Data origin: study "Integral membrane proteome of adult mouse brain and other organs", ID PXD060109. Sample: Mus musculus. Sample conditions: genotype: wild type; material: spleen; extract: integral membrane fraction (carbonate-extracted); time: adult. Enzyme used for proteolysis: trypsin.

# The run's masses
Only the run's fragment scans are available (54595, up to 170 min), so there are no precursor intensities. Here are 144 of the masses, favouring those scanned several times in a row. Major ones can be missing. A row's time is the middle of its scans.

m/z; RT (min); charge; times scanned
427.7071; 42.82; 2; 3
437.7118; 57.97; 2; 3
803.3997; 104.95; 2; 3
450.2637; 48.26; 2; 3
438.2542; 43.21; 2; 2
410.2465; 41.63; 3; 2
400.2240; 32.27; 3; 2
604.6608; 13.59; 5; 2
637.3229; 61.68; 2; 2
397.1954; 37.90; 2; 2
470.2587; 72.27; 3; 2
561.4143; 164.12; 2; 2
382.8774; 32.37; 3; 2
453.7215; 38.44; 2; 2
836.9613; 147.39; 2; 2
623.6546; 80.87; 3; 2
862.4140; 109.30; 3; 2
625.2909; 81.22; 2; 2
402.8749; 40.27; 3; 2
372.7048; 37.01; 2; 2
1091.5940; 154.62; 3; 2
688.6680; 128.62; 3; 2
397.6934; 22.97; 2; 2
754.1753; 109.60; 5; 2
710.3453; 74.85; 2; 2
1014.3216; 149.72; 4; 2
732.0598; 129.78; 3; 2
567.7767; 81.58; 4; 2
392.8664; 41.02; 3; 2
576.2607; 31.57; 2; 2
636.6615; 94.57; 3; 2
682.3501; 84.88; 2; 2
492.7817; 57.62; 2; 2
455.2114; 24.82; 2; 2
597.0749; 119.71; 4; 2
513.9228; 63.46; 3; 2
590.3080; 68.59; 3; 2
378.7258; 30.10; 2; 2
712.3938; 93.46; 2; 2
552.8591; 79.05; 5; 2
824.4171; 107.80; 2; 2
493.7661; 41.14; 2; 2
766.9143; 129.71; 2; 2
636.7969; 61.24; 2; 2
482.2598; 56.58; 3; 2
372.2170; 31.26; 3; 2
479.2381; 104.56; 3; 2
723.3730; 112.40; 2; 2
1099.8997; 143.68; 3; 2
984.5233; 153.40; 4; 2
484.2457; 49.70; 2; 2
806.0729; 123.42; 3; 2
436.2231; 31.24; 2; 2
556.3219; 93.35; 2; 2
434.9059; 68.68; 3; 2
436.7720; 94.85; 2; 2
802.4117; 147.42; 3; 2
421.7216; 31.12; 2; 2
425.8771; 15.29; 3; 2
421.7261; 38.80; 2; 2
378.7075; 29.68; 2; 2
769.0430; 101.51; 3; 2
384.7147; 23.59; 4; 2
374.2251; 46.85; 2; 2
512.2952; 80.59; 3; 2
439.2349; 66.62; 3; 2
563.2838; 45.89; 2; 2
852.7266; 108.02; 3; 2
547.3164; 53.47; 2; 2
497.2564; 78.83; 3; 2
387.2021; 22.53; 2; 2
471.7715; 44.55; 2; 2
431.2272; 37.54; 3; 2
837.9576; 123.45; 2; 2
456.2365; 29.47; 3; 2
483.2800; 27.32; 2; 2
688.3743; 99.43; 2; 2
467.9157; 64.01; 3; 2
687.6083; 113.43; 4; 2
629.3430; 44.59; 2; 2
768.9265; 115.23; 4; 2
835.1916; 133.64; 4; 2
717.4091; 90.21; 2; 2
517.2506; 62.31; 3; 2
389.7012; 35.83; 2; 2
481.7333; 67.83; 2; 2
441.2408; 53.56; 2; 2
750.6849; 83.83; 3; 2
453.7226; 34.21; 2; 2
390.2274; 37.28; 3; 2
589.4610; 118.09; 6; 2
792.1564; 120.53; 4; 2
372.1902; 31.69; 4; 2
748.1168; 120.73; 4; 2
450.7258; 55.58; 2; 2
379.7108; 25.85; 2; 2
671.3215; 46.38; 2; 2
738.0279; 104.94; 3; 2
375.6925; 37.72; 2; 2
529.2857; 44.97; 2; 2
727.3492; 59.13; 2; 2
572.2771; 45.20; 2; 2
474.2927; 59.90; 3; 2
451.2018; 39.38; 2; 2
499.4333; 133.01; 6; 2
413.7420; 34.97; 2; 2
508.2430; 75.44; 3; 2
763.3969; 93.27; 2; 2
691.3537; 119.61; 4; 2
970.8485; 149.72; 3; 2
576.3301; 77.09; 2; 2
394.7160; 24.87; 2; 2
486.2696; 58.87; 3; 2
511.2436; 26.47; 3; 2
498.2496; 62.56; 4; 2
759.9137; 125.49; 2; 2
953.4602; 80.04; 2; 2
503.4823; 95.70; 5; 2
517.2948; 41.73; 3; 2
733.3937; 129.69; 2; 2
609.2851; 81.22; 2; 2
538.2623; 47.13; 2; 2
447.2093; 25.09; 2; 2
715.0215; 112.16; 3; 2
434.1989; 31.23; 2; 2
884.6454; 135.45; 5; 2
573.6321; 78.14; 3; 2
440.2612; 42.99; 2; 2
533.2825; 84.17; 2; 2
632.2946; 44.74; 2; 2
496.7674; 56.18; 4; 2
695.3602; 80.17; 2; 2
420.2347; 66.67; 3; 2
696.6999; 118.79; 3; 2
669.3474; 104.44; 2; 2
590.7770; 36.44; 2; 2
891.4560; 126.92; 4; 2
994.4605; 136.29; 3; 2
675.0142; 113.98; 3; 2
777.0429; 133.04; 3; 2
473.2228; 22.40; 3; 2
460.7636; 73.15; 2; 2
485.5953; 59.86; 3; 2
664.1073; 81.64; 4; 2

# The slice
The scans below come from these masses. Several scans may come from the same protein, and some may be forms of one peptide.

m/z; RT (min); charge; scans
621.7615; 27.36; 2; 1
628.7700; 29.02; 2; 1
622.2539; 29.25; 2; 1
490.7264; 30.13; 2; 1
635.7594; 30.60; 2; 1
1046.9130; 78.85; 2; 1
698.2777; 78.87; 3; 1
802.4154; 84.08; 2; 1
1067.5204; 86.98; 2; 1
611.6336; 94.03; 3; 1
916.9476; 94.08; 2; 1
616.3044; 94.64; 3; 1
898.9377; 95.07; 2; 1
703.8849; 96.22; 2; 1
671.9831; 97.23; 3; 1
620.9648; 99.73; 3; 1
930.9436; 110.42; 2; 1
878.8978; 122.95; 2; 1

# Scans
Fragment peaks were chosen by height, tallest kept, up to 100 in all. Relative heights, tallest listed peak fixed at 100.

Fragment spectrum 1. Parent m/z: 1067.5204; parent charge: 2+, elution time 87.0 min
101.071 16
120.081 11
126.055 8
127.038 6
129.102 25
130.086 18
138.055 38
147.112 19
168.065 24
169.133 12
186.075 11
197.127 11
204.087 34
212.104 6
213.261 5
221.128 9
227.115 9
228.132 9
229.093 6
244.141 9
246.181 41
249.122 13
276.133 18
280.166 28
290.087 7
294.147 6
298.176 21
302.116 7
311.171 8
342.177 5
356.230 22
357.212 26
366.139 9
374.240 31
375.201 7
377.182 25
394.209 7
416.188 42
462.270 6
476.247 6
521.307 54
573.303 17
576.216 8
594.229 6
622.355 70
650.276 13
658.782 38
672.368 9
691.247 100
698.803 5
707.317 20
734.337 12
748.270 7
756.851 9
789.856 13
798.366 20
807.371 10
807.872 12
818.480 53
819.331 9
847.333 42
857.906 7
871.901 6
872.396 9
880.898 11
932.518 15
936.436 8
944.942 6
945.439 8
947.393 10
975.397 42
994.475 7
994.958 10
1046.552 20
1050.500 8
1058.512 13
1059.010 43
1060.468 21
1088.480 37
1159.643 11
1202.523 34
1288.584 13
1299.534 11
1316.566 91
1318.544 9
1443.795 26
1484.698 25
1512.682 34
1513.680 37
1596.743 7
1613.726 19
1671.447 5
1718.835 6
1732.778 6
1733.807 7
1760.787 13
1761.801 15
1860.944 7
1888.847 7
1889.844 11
Proposed peptides:
- SRGDC(cam)DGVQINNPVTFQVK, probability 0.99
Fragment ions: Q immonium 101.071, F immonium 120.081, y1-H2O 129.102, y1-NH3 130.086, y1 147.112, int. PV-CO 169.133, int. PV 197.127, int. NP 212.104, int. TF-CO 221.128, b2-NH3 227.115, int. VQ 228.132, int. NN 229.093, b2 244.141, y2 246.181, int. TF 249.122, int. FQ 276.133, int. PVT-H2O 280.166, int. PVT 298.176, int. NPV 311.171, int. INN 342.177, y3-H2O 356.230, y3-NH3 357.212, y3 374.240, int. FQV 375.201, int. TFQ 377.182, b4 416.188, int. VTFQ 476.247, y4 521.307, int. PVTFQ 573.303, b5 576.216, y5 622.355, b12-NH3²⁺ 650.276, b12²⁺ 658.782, int. PVTFQV 672.368, b6 691.247, b13-NH3²⁺ 698.803, b13²⁺ 707.317, b7 748.270, b14²⁺ 756.851, b15-H2O²⁺ 798.366, b15²⁺ 807.371, b15²⁺ M+1 807.872, y7 818.480, b8 847.333, b16-H2O²⁺ 871.901, b16-NH3²⁺ 872.396, b16²⁺ 880.898, y8 932.518, b17-NH3²⁺ 936.436, b17²⁺ 944.942, b17²⁺ M+1 945.439, a9 947.393, b9 975.397, b18²⁺ 994.475, y9 1046.552, p-H2O²⁺ 1058.512, p-NH3²⁺ 1059.010, b10 1088.480, y10 1159.643, b11 1202.523, b12-NH3 1299.534, b12 1316.566, y13 1443.795, a14 1484.698, b14 1512.682, b14 M+1 1513.680, b15 1613.726, y15 1718.835, b16 1760.787, b16 M+1 1761.801, b17 1888.847, b17 M+1 1889.844

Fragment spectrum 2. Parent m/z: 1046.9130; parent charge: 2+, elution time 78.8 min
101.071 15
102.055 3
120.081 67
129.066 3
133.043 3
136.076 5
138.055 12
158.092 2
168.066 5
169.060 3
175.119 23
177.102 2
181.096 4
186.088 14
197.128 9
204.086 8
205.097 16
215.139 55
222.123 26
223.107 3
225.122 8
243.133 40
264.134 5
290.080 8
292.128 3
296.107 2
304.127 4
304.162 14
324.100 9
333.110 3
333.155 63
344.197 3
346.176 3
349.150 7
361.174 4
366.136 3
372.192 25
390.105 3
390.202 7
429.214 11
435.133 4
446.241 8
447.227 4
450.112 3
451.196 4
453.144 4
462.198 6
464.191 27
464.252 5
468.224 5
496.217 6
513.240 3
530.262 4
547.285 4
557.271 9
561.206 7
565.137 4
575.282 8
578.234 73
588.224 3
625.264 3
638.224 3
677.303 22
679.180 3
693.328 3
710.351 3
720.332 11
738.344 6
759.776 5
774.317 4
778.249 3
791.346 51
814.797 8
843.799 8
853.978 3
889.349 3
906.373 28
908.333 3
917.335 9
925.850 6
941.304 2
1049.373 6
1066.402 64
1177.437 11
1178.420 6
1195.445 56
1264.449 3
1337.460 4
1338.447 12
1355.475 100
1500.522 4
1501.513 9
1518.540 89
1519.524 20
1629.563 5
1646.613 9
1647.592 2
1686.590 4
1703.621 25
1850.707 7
Proposed peptides:
- EIFGQYC(cam)EC(cam)DNVNC(cam)ER, probability 0.99
Fragment ions: Q immonium 101.071, a1 102.055, F immonium 120.081, C(cam) immonium 133.043, Y immonium 136.076, y1-NH3 158.092, y1 175.119, int. FG-CO 177.102, int. GQ 186.088, int. FG 205.097, a2 215.139, b2-H2O 225.122, b2 243.133, int. QY-CO 264.134, int. C(cam)E 290.080, int. QY 292.128, int. YC(cam)-CO 296.107, y2 304.162, int. YC(cam) 324.100, int. FGQ 333.155, int. GQY 349.150, b3-H2O 372.192, int. C(cam)DN 390.105, b3 390.202, b4-H2O 429.214, int. YC(cam)E-H2O 435.133, int. IFGQ 446.241, b4 447.227, int. C(cam)EC(cam) 450.112, int. YC(cam)E 453.144, y3 464.191, int. FGQY 496.217, a5 547.285, b5-H2O 557.271, y4-NH3 561.206, int. C(cam)EC(cam)D 565.137, b5 575.282, y4 578.234, y5 677.303, a6 710.351, b6-H2O 720.332, b6 738.344, y11²⁺ 759.776, y6-NH3 774.317, y6 791.346, y12-H2O²⁺ 814.797, y13-NH3²⁺ 843.799, y7-NH3 889.349, y7 906.373, y14-NH3²⁺ 917.335, y14²⁺ 925.850, y8-NH3 1049.373, y8 1066.402, y9-H2O 1177.437, y9-NH3 1178.420, y9 1195.445, y10-H2O 1337.460, y10-NH3 1338.447, y10 1355.475, y11-H2O 1500.522, y11-NH3 1501.513, y11 1518.540, y12-NH3 1629.563, y12 1646.613, y13-NH3 1686.590, y13 1703.621

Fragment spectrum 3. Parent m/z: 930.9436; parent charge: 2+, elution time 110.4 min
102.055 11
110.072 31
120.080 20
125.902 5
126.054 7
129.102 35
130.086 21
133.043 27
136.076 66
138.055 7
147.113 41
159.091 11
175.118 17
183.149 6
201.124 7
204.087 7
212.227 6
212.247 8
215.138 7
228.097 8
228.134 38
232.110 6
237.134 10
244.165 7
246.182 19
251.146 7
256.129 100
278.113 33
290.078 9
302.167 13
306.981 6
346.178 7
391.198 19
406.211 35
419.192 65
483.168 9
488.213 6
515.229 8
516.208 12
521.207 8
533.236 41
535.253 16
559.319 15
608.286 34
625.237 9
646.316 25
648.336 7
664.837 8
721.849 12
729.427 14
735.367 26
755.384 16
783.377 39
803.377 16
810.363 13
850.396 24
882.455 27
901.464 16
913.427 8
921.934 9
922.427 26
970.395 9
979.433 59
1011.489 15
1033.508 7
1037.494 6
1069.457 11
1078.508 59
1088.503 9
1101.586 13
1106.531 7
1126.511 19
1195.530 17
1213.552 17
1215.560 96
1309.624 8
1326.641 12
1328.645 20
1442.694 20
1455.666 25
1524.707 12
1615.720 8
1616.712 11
Proposed peptides:
- (fo)-NIYNIHVEDSLEC(cam)VK, probability 0.75
Fragment ions: E immonium 102.055, H immonium 110.072, y1-H2O 129.102, y1-NH3 130.086, C(cam) immonium 133.043, Y immonium 136.076, y1 147.113, int. SL 201.124, a2 228.134, int. HV 237.134, y2 246.182, b2 256.129, int. YN 278.113, int. EC(cam) 290.078, a3 391.198, y3 406.211, b3 419.192, b4-H2O 515.229, b4-NH3 516.208, b4 533.236, y4 535.253, y10²⁺ 608.286, b5 646.316, y5 648.336, y11²⁺ 664.837, y12²⁺ 721.849, y6 735.367, a6 755.384, b6 783.377, y13²⁺ 803.377, y7 850.396, b7 882.455, p-H2O²⁺ 921.934, p-NH3²⁺ 922.427, y8 979.433, b8 1011.489, y9 1078.508, b9 1126.511, b10-H2O 1195.530, b10 1213.552, y10 1215.560, b11-NH3 1309.624, b11 1326.641, y11 1328.645, y12 1442.694, b12 1455.666, b13 1615.720, b13 M+1 1616.712

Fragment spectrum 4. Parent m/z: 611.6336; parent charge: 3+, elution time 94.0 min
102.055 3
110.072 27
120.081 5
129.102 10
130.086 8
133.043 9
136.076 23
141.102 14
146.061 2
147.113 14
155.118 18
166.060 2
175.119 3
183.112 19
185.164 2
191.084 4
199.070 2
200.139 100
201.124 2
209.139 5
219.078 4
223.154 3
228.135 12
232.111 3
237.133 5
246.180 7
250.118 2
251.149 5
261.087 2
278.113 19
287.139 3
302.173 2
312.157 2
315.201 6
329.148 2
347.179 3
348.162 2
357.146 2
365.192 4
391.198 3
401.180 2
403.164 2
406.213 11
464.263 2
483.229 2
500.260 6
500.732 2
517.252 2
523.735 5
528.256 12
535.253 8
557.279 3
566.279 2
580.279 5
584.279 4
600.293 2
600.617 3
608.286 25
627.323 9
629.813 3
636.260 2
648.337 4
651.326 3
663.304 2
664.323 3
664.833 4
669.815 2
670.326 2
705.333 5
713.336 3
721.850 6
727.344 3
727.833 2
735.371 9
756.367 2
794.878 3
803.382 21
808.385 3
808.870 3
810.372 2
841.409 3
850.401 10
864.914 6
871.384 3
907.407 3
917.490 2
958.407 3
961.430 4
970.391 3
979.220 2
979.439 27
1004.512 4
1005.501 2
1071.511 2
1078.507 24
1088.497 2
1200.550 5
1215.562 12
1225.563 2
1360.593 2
Proposed peptides:
- NIYNIHVEDSLEC(cam)VK, probability 0.99
Fragment ions: E immonium 102.055, H immonium 110.072, y1-H2O 129.102, y1-NH3 130.086, C(cam) immonium 133.043, Y immonium 136.076, y1 147.113, int. SL-H2O 183.112, a2 200.139, int. SL 201.124, int. HV-CO 209.139, int. IH-CO 223.154, b2 228.135, int. HV 237.133, y2 246.180, int. YN-CO 250.118, int. IH 251.149, int. YN 278.113, int. NIH 365.192, b3 391.198, int. LEC(cam) 403.164, y3 406.213, int. NIHV 464.263, int. YNIH 528.256, y4 535.253, b10-H2O²⁺ 584.279, y10²⁺ 608.286, y5 648.337, y11²⁺ 664.833, b12-H2O²⁺ 705.333, y12-NH3²⁺ 713.336, y12²⁺ 721.850, y6 735.371, y13²⁺ 803.382, y7 850.401, y8-H2O 961.430, y8 979.439, y9 1078.507, y10 1215.562

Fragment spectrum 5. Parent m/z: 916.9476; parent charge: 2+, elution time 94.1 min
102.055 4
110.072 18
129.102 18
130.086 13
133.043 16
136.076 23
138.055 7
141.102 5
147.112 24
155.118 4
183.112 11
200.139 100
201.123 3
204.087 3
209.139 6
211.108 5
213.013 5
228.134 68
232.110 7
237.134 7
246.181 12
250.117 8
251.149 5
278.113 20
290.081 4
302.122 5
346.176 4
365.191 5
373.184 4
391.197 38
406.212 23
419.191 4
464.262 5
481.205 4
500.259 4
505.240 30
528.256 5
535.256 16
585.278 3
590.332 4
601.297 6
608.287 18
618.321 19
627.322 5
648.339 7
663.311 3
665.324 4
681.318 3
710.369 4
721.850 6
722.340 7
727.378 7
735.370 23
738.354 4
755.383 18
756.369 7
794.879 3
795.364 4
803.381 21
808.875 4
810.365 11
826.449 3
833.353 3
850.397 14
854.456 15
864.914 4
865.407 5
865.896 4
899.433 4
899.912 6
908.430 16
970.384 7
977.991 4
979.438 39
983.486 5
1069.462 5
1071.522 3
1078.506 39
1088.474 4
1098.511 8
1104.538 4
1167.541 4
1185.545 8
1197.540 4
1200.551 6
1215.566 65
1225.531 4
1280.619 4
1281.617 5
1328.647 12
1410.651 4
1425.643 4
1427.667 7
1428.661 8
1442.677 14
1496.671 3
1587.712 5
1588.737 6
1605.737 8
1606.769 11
The same neutral mass as scan 4, in a different charge state and at about the same time. The peaks in common include that scan's y6, y7, y8, y9, y10, y10²⁺, y12²⁺ and y13²⁺.
Proposed peptides:
- NIYNIHVEDSLEC(cam)VK, probability 0.99
Fragment ions: E immonium 102.055, H immonium 110.072, y1-H2O 129.102, y1-NH3 130.086, C(cam) immonium 133.043, Y immonium 136.076, y1 147.112, int. SL-H2O 183.112, a2 200.139, int. SL 201.123, int. HV-CO 209.139, b2-NH3 211.108, b2 228.134, int. HV 237.134, y2 246.181, int. YN-CO 250.117, int. IH 251.149, int. YN 278.113, int. EC(cam) 290.081, int. NIH 365.191, b3-H2O 373.184, b3 391.197, y3 406.212, int. NIHV 464.262, int. HVED 481.205, b4 505.240, int. YNIH 528.256, y4 535.256, a5 590.332, b5-NH3 601.297, y10²⁺ 608.287, b5 618.321, y5 648.339, y12²⁺ 721.850, y6 735.370, b6-NH3 738.354, b6 755.383, y13²⁺ 803.381, y7 850.397, b7 854.456, p-NH3²⁺ 908.430, y8 979.438, b8 983.486, y9 1078.506, b9 1098.511, b10-H2O 1167.541, b10 1185.545, y10 1215.566, b11-H2O 1280.619, b11-NH3 1281.617, y11 1328.647, b12-NH3 1410.651, b12 1427.667, b12 M+1 1428.661, b13 1587.712, y13-NH3 1588.737

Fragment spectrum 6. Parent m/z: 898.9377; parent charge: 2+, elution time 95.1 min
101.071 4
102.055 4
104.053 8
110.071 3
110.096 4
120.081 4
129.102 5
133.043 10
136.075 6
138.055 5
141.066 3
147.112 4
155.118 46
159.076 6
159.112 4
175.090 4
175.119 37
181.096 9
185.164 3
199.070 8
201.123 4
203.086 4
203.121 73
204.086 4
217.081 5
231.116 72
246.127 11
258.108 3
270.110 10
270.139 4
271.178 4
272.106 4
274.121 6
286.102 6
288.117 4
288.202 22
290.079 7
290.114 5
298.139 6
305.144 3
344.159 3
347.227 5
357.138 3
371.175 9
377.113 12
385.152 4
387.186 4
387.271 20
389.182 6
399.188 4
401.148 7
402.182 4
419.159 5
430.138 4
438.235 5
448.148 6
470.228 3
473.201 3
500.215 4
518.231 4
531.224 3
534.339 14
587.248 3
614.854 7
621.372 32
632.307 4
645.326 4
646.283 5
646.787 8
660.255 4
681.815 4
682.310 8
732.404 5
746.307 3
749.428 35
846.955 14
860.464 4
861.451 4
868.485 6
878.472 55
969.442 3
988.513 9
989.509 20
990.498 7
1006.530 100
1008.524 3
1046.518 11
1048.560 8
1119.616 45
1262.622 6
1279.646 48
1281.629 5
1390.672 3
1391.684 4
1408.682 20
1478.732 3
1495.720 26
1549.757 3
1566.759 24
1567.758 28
Proposed peptides:
- VMASEC(cam)IQEQSFVIR, probability 0.99
Fragment ions: Q immonium 101.071, E immonium 102.055, M immonium 104.053, F immonium 120.081, C(cam) immonium 133.043, int. AS-H2O 141.066, int. AS 159.076, int. MA-CO 175.090, y1 175.119, int. SE-H2O 199.070, int. MA 203.086, a2 203.121, int. SE 217.081, b2 231.116, int. C(cam)I-CO 246.127, int. QE 258.108, int. ASE-H2O 270.110, y2-NH3 271.178, int. C(cam)I 274.121, int. ASE 288.117, y2 288.202, int. EC(cam) 290.079, b4-H2O 371.175, int. SEC(cam) 377.113, y3 387.271, b4 389.182, int. C(cam)IQ 402.182, int. MASE 419.159, int. ASEC(cam) 448.148, int. QEQS 473.201, b5-H2O 500.215, b5 518.231, int. EC(cam)IQ 531.224, y4 534.339, y5 621.372, y6-NH3 732.404, y6 749.428, y7-H2O 860.464, y7-NH3 861.451, y7 878.472, y8-H2O 988.513, y8-NH3 989.509, y8 1006.530, y9 1119.616, y10-NH3 1262.622, y10 1279.646, y11-H2O 1390.672, y11-H2O M+1 1391.684, y11 1408.682, y12 1495.720, y13 1566.759, y13 M+1 1567.758

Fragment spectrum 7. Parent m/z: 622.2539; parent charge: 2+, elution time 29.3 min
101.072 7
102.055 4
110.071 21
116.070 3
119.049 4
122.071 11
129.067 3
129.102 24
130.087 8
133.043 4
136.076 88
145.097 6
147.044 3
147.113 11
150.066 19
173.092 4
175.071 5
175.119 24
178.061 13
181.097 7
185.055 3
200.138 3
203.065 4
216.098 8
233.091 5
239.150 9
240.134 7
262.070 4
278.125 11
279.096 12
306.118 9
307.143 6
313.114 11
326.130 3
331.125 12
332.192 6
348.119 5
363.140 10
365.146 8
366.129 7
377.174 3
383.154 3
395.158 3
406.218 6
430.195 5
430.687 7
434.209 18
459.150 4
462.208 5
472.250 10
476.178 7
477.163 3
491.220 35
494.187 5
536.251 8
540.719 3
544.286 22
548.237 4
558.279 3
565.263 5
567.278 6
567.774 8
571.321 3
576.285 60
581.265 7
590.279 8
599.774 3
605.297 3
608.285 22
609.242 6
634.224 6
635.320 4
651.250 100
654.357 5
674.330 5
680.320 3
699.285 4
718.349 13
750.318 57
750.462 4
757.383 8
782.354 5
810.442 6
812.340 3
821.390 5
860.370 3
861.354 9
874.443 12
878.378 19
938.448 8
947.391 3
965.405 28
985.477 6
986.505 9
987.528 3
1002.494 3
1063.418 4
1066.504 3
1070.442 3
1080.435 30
Proposed peptides:
- YN(deam)SQVC(cam)GGSDR, probability 0.99
Fragment ions: Q immonium 101.072, C(cam) immonium 133.043, Y immonium 136.076, int. N(deam)S-CO 175.071, y1 175.119, int. N(deam)S-H2O 185.055, int. N(deam)S 203.065, int. SQ 216.098, b2-NH3 262.070, b2 279.096, int. N(deam)SQ-H2O 313.114, y6²⁺ 326.130, int. N(deam)SQ 331.125, b3-H2O 348.119, b3 366.129, y3 377.174, int. N(deam)SQV 430.195, y8-H2O²⁺ 430.687, b4-H2O 476.178, b4-NH3 477.163, y5 491.220, b4 494.187, y10²⁺ 540.719, y6-NH3 634.224, y6 651.250, y7 750.318, y8-H2O 860.370, y8-NH3 861.354, y8 878.378, y9-H2O 947.391, y9 965.405, y10-NH3 1063.418, y10 1080.435

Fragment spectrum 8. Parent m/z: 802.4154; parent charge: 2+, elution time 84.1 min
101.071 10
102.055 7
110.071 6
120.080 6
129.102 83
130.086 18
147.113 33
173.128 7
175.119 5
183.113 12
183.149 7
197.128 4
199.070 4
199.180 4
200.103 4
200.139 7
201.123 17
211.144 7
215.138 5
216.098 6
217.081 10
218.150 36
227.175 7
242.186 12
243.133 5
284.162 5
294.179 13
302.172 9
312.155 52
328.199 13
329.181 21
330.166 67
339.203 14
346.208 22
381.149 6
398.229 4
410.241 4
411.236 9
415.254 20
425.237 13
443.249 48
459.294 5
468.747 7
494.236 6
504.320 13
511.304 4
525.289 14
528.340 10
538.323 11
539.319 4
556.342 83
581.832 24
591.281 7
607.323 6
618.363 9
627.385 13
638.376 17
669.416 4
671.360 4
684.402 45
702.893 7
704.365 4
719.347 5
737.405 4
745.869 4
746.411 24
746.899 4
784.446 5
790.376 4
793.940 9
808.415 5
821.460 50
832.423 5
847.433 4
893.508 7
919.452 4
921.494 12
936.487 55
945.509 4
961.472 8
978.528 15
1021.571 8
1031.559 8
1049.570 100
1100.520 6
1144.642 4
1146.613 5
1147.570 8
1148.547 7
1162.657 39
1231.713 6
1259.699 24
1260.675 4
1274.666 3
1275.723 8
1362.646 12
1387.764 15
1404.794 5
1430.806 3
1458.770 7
Proposed peptides:
- LKSQWNNDNPLFK, probability 0.90
Fragment ions: Q immonium 101.071, F immonium 120.080, y1-H2O 129.102, y1-NH3 130.086, y1 147.113, b2 242.186, y2 294.179, y4 504.320, y5 618.363, y12²⁺ 745.869, y7 847.433, y8 961.472, b9 1100.520, y9 1147.570, y11 1362.646
Likely also present: ISEILLDHGAPIQAK (2+, m/z 802.95): b2 201.123, y2 218.150, b3 330.166, y3 346.208, b4 443.249, y4 459.294, y5 556.342, y6 627.385, b6 669.416, y7 684.402, b7 784.446, y8 821.460, y9 936.487, b9 978.528, b10 1049.570, b11 1146.613, y11 1162.657, b12 1259.699, b13 1387.764, y13 1404.794

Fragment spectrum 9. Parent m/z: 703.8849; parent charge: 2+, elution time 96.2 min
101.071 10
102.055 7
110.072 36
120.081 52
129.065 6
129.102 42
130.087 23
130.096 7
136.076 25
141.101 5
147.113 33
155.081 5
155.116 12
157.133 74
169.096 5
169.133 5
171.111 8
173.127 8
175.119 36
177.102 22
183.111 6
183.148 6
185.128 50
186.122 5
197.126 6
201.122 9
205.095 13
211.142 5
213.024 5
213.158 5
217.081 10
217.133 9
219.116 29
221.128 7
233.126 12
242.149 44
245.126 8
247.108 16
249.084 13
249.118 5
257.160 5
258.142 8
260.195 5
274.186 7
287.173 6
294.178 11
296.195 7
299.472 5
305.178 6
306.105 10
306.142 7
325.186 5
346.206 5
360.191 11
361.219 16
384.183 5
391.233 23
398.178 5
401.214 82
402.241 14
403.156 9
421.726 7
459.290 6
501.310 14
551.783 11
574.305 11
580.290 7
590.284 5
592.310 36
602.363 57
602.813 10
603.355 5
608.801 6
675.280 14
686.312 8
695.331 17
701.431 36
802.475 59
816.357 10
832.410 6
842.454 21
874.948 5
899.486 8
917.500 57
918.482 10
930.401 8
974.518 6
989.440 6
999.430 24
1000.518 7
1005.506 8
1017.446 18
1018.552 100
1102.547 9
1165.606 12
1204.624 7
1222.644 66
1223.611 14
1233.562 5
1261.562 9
Proposed peptides:
- ALGFTDTVTVQVR, probability 0.99
Fragment ions: Q immonium 101.071, F immonium 120.081, a2 157.133, int. LG 171.111, int. TV-CO 173.127, y1 175.119, int. GF-CO 177.102, int. TV-H2O 183.111, b2 185.128, int. TV 201.122, int. GF 205.095, int. TD 217.081, b3 242.149, y2-NH3 257.160, y2 274.186, int. GFT 306.142, y3 402.241, y4 501.310, y10-H2O²⁺ 574.305, y5 602.363, y11-H2O²⁺ 602.813, y6 701.431, y7 802.475, y8-H2O 899.486, y8 917.500, b10 1005.506, y9 1018.552, y10 1165.606, y11-H2O 1204.624, y11 1222.644

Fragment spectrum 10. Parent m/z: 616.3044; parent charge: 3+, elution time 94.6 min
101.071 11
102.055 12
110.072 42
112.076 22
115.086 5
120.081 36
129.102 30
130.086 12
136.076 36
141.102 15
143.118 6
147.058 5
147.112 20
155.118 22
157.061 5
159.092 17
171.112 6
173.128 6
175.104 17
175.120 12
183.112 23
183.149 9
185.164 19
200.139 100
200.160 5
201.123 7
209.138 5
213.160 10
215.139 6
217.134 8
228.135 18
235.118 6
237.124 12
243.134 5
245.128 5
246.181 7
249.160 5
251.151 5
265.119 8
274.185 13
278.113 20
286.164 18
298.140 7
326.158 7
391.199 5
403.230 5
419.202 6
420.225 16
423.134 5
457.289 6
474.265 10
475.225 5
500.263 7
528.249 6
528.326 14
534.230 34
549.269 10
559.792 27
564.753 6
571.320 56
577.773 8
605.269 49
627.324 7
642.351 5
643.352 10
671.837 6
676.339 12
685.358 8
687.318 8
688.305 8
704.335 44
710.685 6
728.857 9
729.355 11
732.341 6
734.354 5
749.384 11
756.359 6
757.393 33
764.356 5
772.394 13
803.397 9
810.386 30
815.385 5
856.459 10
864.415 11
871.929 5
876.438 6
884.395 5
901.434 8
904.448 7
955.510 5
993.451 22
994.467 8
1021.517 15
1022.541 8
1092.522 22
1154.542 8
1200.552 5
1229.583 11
Compared with scan 5, the neutral mass is about 14.01 Da heavier. The peaks in common include scan 5's b2, b3, y1 and y2. Moved by the same mass: that scan's y3 to 420.225, y4 to 549.269, y6 to 749.384, y7 to 864.415, y8 to 993.451.
Proposed peptides:
- NIYNIHVEDSLEC(pam)VK, probability 0.90
Fragment ions: E immonium 102.055, H immonium 110.072, y1-H2O 129.102, y1-NH3 130.086, Y immonium 136.076, y1 147.112, a2 200.139, b2 228.135, y2 246.181, b3 391.199, y3 420.225, y4 549.269, y11²⁺ 671.837, y12²⁺ 728.857, y12²⁺ M+1 729.355, y6 749.384, y13²⁺ 810.386, y7 864.415, y8 993.451, y9 1092.522, y10 1229.583

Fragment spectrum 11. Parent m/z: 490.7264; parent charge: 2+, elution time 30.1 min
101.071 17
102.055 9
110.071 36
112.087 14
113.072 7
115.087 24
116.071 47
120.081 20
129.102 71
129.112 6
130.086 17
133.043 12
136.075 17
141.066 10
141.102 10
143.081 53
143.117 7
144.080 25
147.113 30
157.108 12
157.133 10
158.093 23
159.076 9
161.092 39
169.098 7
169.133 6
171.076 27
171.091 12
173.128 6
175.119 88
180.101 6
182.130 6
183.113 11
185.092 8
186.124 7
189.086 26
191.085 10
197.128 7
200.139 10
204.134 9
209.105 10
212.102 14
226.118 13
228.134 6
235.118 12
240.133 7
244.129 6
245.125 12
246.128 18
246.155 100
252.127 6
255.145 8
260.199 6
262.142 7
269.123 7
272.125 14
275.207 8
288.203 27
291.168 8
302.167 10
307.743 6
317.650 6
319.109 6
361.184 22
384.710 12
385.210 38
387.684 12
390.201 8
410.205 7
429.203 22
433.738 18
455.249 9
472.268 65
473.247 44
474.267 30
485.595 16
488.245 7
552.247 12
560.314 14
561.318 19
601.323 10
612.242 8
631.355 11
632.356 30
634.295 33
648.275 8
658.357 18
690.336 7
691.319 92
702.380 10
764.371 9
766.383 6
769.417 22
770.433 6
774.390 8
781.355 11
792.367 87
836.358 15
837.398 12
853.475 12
Proposed peptides:
- STTGC(cam)LN(deam)AR, probability 0.99
Fragment ions: R-NH3 immonium 112.087, R immonium 129.112, C(cam) immonium 133.043, y1-H2O 157.108, y1-NH3 158.093, a2 161.092, b2-H2O 171.076, y1 175.119, b2 189.086, y2 246.155, a3 262.142, b3-H2O 272.125, y5²⁺ 317.650, int. TGC(cam) 319.109, y3 361.184, y7-H2O²⁺ 387.684, y4 474.267, y5 634.295, y6 691.319, y7 792.367

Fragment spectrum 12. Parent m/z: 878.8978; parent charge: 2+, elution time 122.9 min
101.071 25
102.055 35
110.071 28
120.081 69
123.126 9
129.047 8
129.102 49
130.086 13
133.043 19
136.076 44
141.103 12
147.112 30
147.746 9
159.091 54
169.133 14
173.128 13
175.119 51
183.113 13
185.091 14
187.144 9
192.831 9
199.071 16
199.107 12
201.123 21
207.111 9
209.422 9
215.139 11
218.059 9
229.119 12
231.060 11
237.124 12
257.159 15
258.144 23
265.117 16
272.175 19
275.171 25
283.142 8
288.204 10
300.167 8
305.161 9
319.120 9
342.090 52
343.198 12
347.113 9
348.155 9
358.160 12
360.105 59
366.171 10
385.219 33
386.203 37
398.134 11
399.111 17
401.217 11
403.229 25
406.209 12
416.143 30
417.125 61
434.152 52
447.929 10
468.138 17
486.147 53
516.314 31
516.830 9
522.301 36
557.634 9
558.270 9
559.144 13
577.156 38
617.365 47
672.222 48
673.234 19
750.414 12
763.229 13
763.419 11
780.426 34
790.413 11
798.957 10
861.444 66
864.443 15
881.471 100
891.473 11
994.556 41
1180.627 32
Proposed peptides:
- (fo)-DSEGC(cam)WITYTLQQK, probability 0.90
Fragment ions: Q immonium 101.071, E immonium 102.055, y1-H2O 129.102, y1-NH3 130.086, C(cam) immonium 133.043, Y immonium 136.076, y1 147.112, W immonium 159.091, int. IT-CO 187.144, int. IT 215.139, int. GC(cam) 218.059, b2 231.060, int. TY-CO 237.124, y2-H2O 257.159, y2-NH3 258.144, int. TY 265.117, y2 275.171, b3-H2O 342.090, int. TLQ 343.198, b3 360.105, y3-H2O 385.219, y3-NH3 386.203, b4-H2O 399.111, int. WIT 401.217, y3 403.229, b4 417.125, y4 516.314, b5-H2O 559.144, b5 577.156, y5 617.365, b6 763.229, y6 780.426, y7-NH3 864.443, y7 881.471, y8 994.556, y9 1180.627

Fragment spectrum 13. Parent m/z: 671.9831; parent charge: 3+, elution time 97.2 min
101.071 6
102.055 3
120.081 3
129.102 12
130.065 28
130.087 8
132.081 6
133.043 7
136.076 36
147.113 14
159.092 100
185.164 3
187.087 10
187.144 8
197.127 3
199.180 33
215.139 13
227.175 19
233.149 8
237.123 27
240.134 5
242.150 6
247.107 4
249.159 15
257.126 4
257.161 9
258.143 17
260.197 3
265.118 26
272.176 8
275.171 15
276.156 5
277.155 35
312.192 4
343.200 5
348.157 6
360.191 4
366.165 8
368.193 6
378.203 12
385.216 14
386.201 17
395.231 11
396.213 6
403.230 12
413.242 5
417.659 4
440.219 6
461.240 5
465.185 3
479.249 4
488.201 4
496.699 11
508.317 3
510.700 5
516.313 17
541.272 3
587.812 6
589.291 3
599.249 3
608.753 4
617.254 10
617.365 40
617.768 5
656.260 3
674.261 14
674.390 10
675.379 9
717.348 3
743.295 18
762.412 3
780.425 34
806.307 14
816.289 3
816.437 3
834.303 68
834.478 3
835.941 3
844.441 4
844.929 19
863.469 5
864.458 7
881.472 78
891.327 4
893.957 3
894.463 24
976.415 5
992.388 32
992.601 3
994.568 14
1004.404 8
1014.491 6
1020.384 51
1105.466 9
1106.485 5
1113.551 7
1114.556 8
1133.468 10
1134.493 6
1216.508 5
Compared with scan 12, the neutral mass is about 257.15 Da heavier. The peaks in common include that scan's y1, y2, y3, y4, y5, y6, y7 and y8. Shifted by that mass: that scan's b3 to 617.254 (b5 here), b5 to 834.303 (b7 here), b6 to 1020.384 (b8 here).
Proposed peptides:
- ERDSEGC(cam)WITYTLQQK, probability 0.99
Fragment ions: Q immonium 101.071, a1 102.055, y1-H2O 129.102, y1-NH3 130.087, C(cam) immonium 133.043, Y immonium 136.076, y1 147.113, W immonium 159.092, int. IT-CO 187.144, int. IT-H2O 197.127, int. IT 215.139, int. TY-CO 237.123, int. LQ 242.150, int. TY-H2O 247.107, int. QQ 257.126, y2-H2O 257.161, y2-NH3 258.143, int. TY 265.118, y2 275.171, int. TLQ 343.200, int. TYT-H2O 348.157, int. ITY-H2O 360.191, int. TYT 366.165, int. ITY 378.203, y3-H2O 385.216, y3-NH3 386.201, y3 403.230, b7²⁺ 417.659, int. ITYT 479.249, b8²⁺ 510.700, y4 516.313, b5-H2O 599.249, b10-H2O²⁺ 608.753, b5 617.254, y5 617.365, b10²⁺ 617.768, b6-H2O 656.260, y6-H2O 762.412, y6 780.425, a7 806.307, b7-H2O 816.289, b7 834.303, y7-H2O 863.469, y7 881.472, a8 992.388, y8 994.568, b8 1020.384, a9 1105.466, b9 1133.468, b10-H2O 1216.508

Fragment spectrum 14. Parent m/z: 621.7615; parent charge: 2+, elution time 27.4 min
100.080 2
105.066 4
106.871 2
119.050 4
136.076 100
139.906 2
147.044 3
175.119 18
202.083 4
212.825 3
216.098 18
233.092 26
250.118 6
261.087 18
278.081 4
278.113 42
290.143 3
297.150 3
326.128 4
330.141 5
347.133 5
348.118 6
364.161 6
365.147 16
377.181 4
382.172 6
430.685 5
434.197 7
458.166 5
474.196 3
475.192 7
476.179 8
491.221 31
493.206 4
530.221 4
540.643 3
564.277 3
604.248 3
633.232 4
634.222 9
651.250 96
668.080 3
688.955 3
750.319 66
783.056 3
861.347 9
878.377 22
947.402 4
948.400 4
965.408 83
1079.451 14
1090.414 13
Compared with scan 7, this peptide measures about 0.98 Da lighter. Shared peaks include scan 7's y1, y3, y5, y6, y6²⁺, y7, y8 and y9. Moved by the same mass: scan 7's b2 to 278.113, b3 to 365.147, b4 to 493.206, y10 to 1079.451.
Proposed peptides:
- YNSQVC(cam)GGSDR, probability 0.99
Fragment ions: Y immonium 136.076, y1 175.119, int. NS 202.083, int. SQ 216.098, a2 250.118, b2-NH3 261.087, b2 278.113, y2 290.143, y6²⁺ 326.128, int. NSQ 330.141, b3-H2O 347.133, b3-NH3 348.118, b3 365.147, y3 377.181, y8-H2O²⁺ 430.685, y4 434.197, y5-NH3 474.196, b4-H2O 475.192, b4-NH3 476.179, y5 491.221, b4 493.206, y6-NH3 634.222, y6 651.250, y7 750.319, y8-NH3 861.347, y8 878.377, y9-H2O 947.402, y9 965.408, y10 1079.451

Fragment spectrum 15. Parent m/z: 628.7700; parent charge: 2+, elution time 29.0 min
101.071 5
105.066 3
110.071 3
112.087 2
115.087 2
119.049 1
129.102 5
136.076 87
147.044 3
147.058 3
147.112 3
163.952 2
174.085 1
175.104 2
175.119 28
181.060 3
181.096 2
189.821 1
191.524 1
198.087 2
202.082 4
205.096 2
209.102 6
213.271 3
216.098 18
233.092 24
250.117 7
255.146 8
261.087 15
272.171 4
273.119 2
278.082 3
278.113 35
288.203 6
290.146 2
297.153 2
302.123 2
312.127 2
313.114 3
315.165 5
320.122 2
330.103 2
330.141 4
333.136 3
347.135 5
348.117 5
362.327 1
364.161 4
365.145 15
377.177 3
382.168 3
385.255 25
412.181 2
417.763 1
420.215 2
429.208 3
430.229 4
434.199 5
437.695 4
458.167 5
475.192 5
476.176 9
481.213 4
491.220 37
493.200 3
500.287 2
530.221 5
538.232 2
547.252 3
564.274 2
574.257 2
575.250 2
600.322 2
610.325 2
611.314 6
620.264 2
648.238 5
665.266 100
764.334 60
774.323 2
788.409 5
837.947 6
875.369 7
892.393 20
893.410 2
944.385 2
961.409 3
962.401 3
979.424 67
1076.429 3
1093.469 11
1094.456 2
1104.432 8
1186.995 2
Against scan 14, this peptide measures about 14.02 Da heavier. The peaks in common include scan 14's b2, b3, b4, y1, y2, y3, y4 and y5. Moved by the same mass, divided by the ion's charge: scan 14's y6 to 665.266, y6²⁺ to 333.136, y7 to 764.334, y8 to 892.393, y9 to 979.424.
Proposed peptides:
- YNSQVC(pam)GGSDR, probability 0.90
Fragment ions: Q immonium 101.071, R-NH3 immonium 112.087, Y immonium 136.076, int. NS-CO 174.085, y1 175.119, int. SQ-H2O 198.087, int. NS 202.082, int. SQ 216.098, a2 250.117, b2-NH3 261.087, y2-NH3 273.119, b2 278.113, y2 290.146, int. SQV-H2O 297.153, int. NSQ-H2O 312.127, int. SQV 315.165, int. NSQ 330.141, y6²⁺ 333.136, b3-H2O 347.135, b3-NH3 348.117, b3 365.145, y3 377.177, int. NSQV 429.208, y4 434.199, y8-H2O²⁺ 437.695, b4-H2O 475.192, b4-NH3 476.176, y9-H2O²⁺ 481.213, y5 491.220, b4 493.200, y10-H2O²⁺ 538.232, b5-H2O 574.257, b5-NH3 575.250, y6-NH3 648.238, y6 665.266, y7 764.334, y8-NH3 875.369, y8 892.393, y9-H2O 961.409, y9-NH3 962.401, y9 979.424, y10 1093.469

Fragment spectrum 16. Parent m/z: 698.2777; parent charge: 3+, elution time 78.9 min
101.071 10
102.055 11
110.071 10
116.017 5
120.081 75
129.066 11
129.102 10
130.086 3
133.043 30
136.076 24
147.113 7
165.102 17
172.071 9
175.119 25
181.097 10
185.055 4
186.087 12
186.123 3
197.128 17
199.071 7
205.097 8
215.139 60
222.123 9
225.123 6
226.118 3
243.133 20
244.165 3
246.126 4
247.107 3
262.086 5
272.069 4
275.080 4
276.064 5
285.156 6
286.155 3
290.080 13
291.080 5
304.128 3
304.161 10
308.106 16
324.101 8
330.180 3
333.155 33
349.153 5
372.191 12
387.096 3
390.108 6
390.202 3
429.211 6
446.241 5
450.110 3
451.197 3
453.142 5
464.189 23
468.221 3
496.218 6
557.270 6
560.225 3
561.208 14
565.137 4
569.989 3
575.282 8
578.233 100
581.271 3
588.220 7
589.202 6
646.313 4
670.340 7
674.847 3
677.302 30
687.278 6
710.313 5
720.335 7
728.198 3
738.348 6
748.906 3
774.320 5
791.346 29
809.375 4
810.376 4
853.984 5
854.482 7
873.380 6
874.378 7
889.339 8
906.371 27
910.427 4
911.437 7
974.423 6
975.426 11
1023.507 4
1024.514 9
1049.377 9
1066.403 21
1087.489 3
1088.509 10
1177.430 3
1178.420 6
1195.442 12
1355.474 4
Same neutral mass as scan 2, in a different charge state and at about the same time. The peaks in common include scan 2's y3, y4, y5, y6, y7, y8, y9 and y10.
Proposed peptides:
- EIFGQYC(cam)EC(cam)DNVNC(cam)ER, probability 0.99
Fragment ions: Q immonium 101.071, a1 102.055, F immonium 120.081, C(cam) immonium 133.043, Y immonium 136.076, y1 175.119, int. GQ 186.087, int. FG 205.097, a2 215.139, b2-H2O 225.123, b2 243.133, int. C(cam)E-CO 262.086, int. C(cam)E-H2O 272.069, int. NC(cam) 275.080, int. C(cam)D 276.064, int. C(cam)E 290.080, y2 304.161, int. YC(cam) 324.101, int. FGQ 333.155, int. GQY 349.153, b3-H2O 372.191, int. C(cam)DN 390.108, b3 390.202, b4-H2O 429.211, int. IFGQ 446.241, int. C(cam)EC(cam) 450.110, int. YC(cam)E 453.142, y3 464.189, int. FGQY 496.218, b5-H2O 557.270, y4-H2O 560.225, y4-NH3 561.208, int. C(cam)EC(cam)D 565.137, b5 575.282, y4 578.233, y5 677.302, b6-H2O 720.335, b6 738.348, y6-NH3 774.320, y6 791.346, y7-NH3 889.339, y7 906.371, y8-NH3 1049.377, y8 1066.403, y9-H2O 1177.430, y9-NH3 1178.420, y9 1195.442, y10 1355.474
Likely also present: FC(cam)LTYEASM(ox)TR (2+, m/z 697.81): b2 308.106, y5 581.271, y6 710.313, y7 873.380, y8 974.423

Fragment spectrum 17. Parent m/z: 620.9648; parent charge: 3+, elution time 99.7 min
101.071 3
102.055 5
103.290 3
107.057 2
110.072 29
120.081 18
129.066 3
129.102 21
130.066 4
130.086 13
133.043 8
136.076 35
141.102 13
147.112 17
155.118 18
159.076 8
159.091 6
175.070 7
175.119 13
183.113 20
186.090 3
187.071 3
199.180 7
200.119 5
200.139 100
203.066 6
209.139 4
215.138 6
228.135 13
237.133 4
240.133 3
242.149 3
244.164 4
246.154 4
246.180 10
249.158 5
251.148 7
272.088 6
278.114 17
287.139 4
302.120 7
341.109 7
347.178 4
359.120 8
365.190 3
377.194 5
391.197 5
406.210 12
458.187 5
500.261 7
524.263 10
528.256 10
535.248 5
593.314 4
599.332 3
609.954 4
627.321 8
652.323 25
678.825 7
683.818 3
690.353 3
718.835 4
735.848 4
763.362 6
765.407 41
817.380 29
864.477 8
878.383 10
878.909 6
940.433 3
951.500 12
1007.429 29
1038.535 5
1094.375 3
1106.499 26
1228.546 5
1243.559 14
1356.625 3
Against scan 5, this peptide measures about 27.99 Da heavier. The peaks in common include that scan's b2, b3, y1, y2, y3 and y4. Shifted by that mass: that scan's y6 to 763.362, y7 to 878.383, y8 to 1007.429, y9 to 1106.499, y10 to 1243.559.
Proposed peptides:
- NIYNIHVEDS(fo)LEC(cam)VK, probability 0.90
Fragment ions: E immonium 102.055, H immonium 110.072, y1-H2O 129.102, y1-NH3 130.086, C(cam) immonium 133.043, Y immonium 136.076, y1 147.112, a2 200.139, int. HV-CO 209.139, b2 228.135, int. HV 237.133, y2 246.180, int. IH 251.148, int. YN 278.114, int. NIH 365.190, b3 391.197, y3 406.210, int. YNIH 528.256, y4 535.248, y11²⁺ 678.825, y12²⁺ 735.848, y6 763.362, y13²⁺ 817.380, y7 878.383, y8 1007.429, y9 1106.499, y10 1243.559, y11 1356.625

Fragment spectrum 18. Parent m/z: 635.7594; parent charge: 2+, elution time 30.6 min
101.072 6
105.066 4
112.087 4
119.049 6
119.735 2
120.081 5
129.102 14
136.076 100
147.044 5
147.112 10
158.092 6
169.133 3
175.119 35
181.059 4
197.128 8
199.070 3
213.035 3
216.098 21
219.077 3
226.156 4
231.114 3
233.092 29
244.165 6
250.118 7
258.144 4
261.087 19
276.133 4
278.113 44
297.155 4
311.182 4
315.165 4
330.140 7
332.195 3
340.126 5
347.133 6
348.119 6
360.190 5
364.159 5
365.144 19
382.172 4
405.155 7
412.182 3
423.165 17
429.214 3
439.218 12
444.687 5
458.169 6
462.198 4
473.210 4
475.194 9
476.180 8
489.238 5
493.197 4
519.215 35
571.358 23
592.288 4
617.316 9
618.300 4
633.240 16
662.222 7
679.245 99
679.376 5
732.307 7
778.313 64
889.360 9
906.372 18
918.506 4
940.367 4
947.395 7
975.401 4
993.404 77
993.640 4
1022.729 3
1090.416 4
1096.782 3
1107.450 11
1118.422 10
Relative to scan 14, the neutral mass is about 28.00 Da heavier. Shared peaks include that scan's b2, b3 and y1. Moved by the same mass, divided by the ion's charge: scan 14's y4 to 462.198, y5 to 519.215, y6 to 679.245, y6²⁺ to 340.126, y7 to 778.313.
Proposed peptides:
- YNSQVC(cam)GGS(fo)DR, probability 0.85
Fragment ions: Q immonium 101.072, R-NH3 immonium 112.087, Y immonium 136.076, y1-NH3 158.092, y1 175.119, int. SQ 216.098, a2 250.118, b2-NH3 261.087, b2 278.113, int. SQV-H2O 297.155, int. SQV 315.165, int. NSQ 330.140, y6²⁺ 340.126, b3-H2O 347.133, b3-NH3 348.119, b3 365.144, y8-H2O²⁺ 444.687, y4 462.198, b4-H2O 475.194, b4-NH3 476.180, y5 519.215, y6-NH3 662.222, y6 679.245, y7 778.313, y8 906.372, y9-H2O 975.401, y9 993.404, y10-NH3 1090.416, y10 1107.450

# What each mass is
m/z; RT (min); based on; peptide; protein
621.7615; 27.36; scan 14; YNSQVC(cam)GGSDR; Itgb2
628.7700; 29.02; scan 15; YNSQVC(pam)GGSDR; Itgb2
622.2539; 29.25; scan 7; YN(deam)SQVC(cam)GGSDR; Itgb2
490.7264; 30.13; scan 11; STTGC(cam)LN(deam)AR; Itgb2
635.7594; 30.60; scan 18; YNSQVC(cam)GGS(fo)DR; Itgb2
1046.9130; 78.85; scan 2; EIFGQYC(cam)EC(cam)DNVNC(cam)ER; Itgb2
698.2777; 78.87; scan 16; EIFGQYC(cam)EC(cam)DNVNC(cam)ER; Itgb2
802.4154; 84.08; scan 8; LKSQWNNDNPLFK; Itgb2
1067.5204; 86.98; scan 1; SRGDC(cam)DGVQINNPVTFQVK; Itgb2
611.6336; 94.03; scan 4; NIYNIHVEDSLEC(cam)VK; Itgb2
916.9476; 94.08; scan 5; NIYNIHVEDSLEC(cam)VK; Itgb2
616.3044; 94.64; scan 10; NIYNIHVEDSLEC(pam)VK; Itgb2
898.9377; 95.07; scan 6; VMASEC(cam)IQEQSFVIR; Itgb2
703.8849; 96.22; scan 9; ALGFTDTVTVQVR; Itgb2
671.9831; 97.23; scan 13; ERDSEGC(cam)WITYTLQQK; Itgb2
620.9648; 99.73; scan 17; NIYNIHVEDS(fo)LEC(cam)VK; Itgb2
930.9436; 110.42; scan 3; (fo)-NIYNIHVEDSLEC(cam)VK (uncertain); Itgb2, if the peptide is right
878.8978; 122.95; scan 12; (fo)-DSEGC(cam)WITYTLQQK; Itgb2

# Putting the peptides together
- Scans 1, 2, 4, 5, 6, 7, 8, 9, 10, 11, 12, 13, 14, 15, 16, 17 and 18: 10 peptides of Integrin beta-2 (Itgb2, P11835). These scans cover residues 397-443, 529-555, 579-587, 666-681, 685-699 and 745-757 of its 771 residues. Scan 3 may belong here too.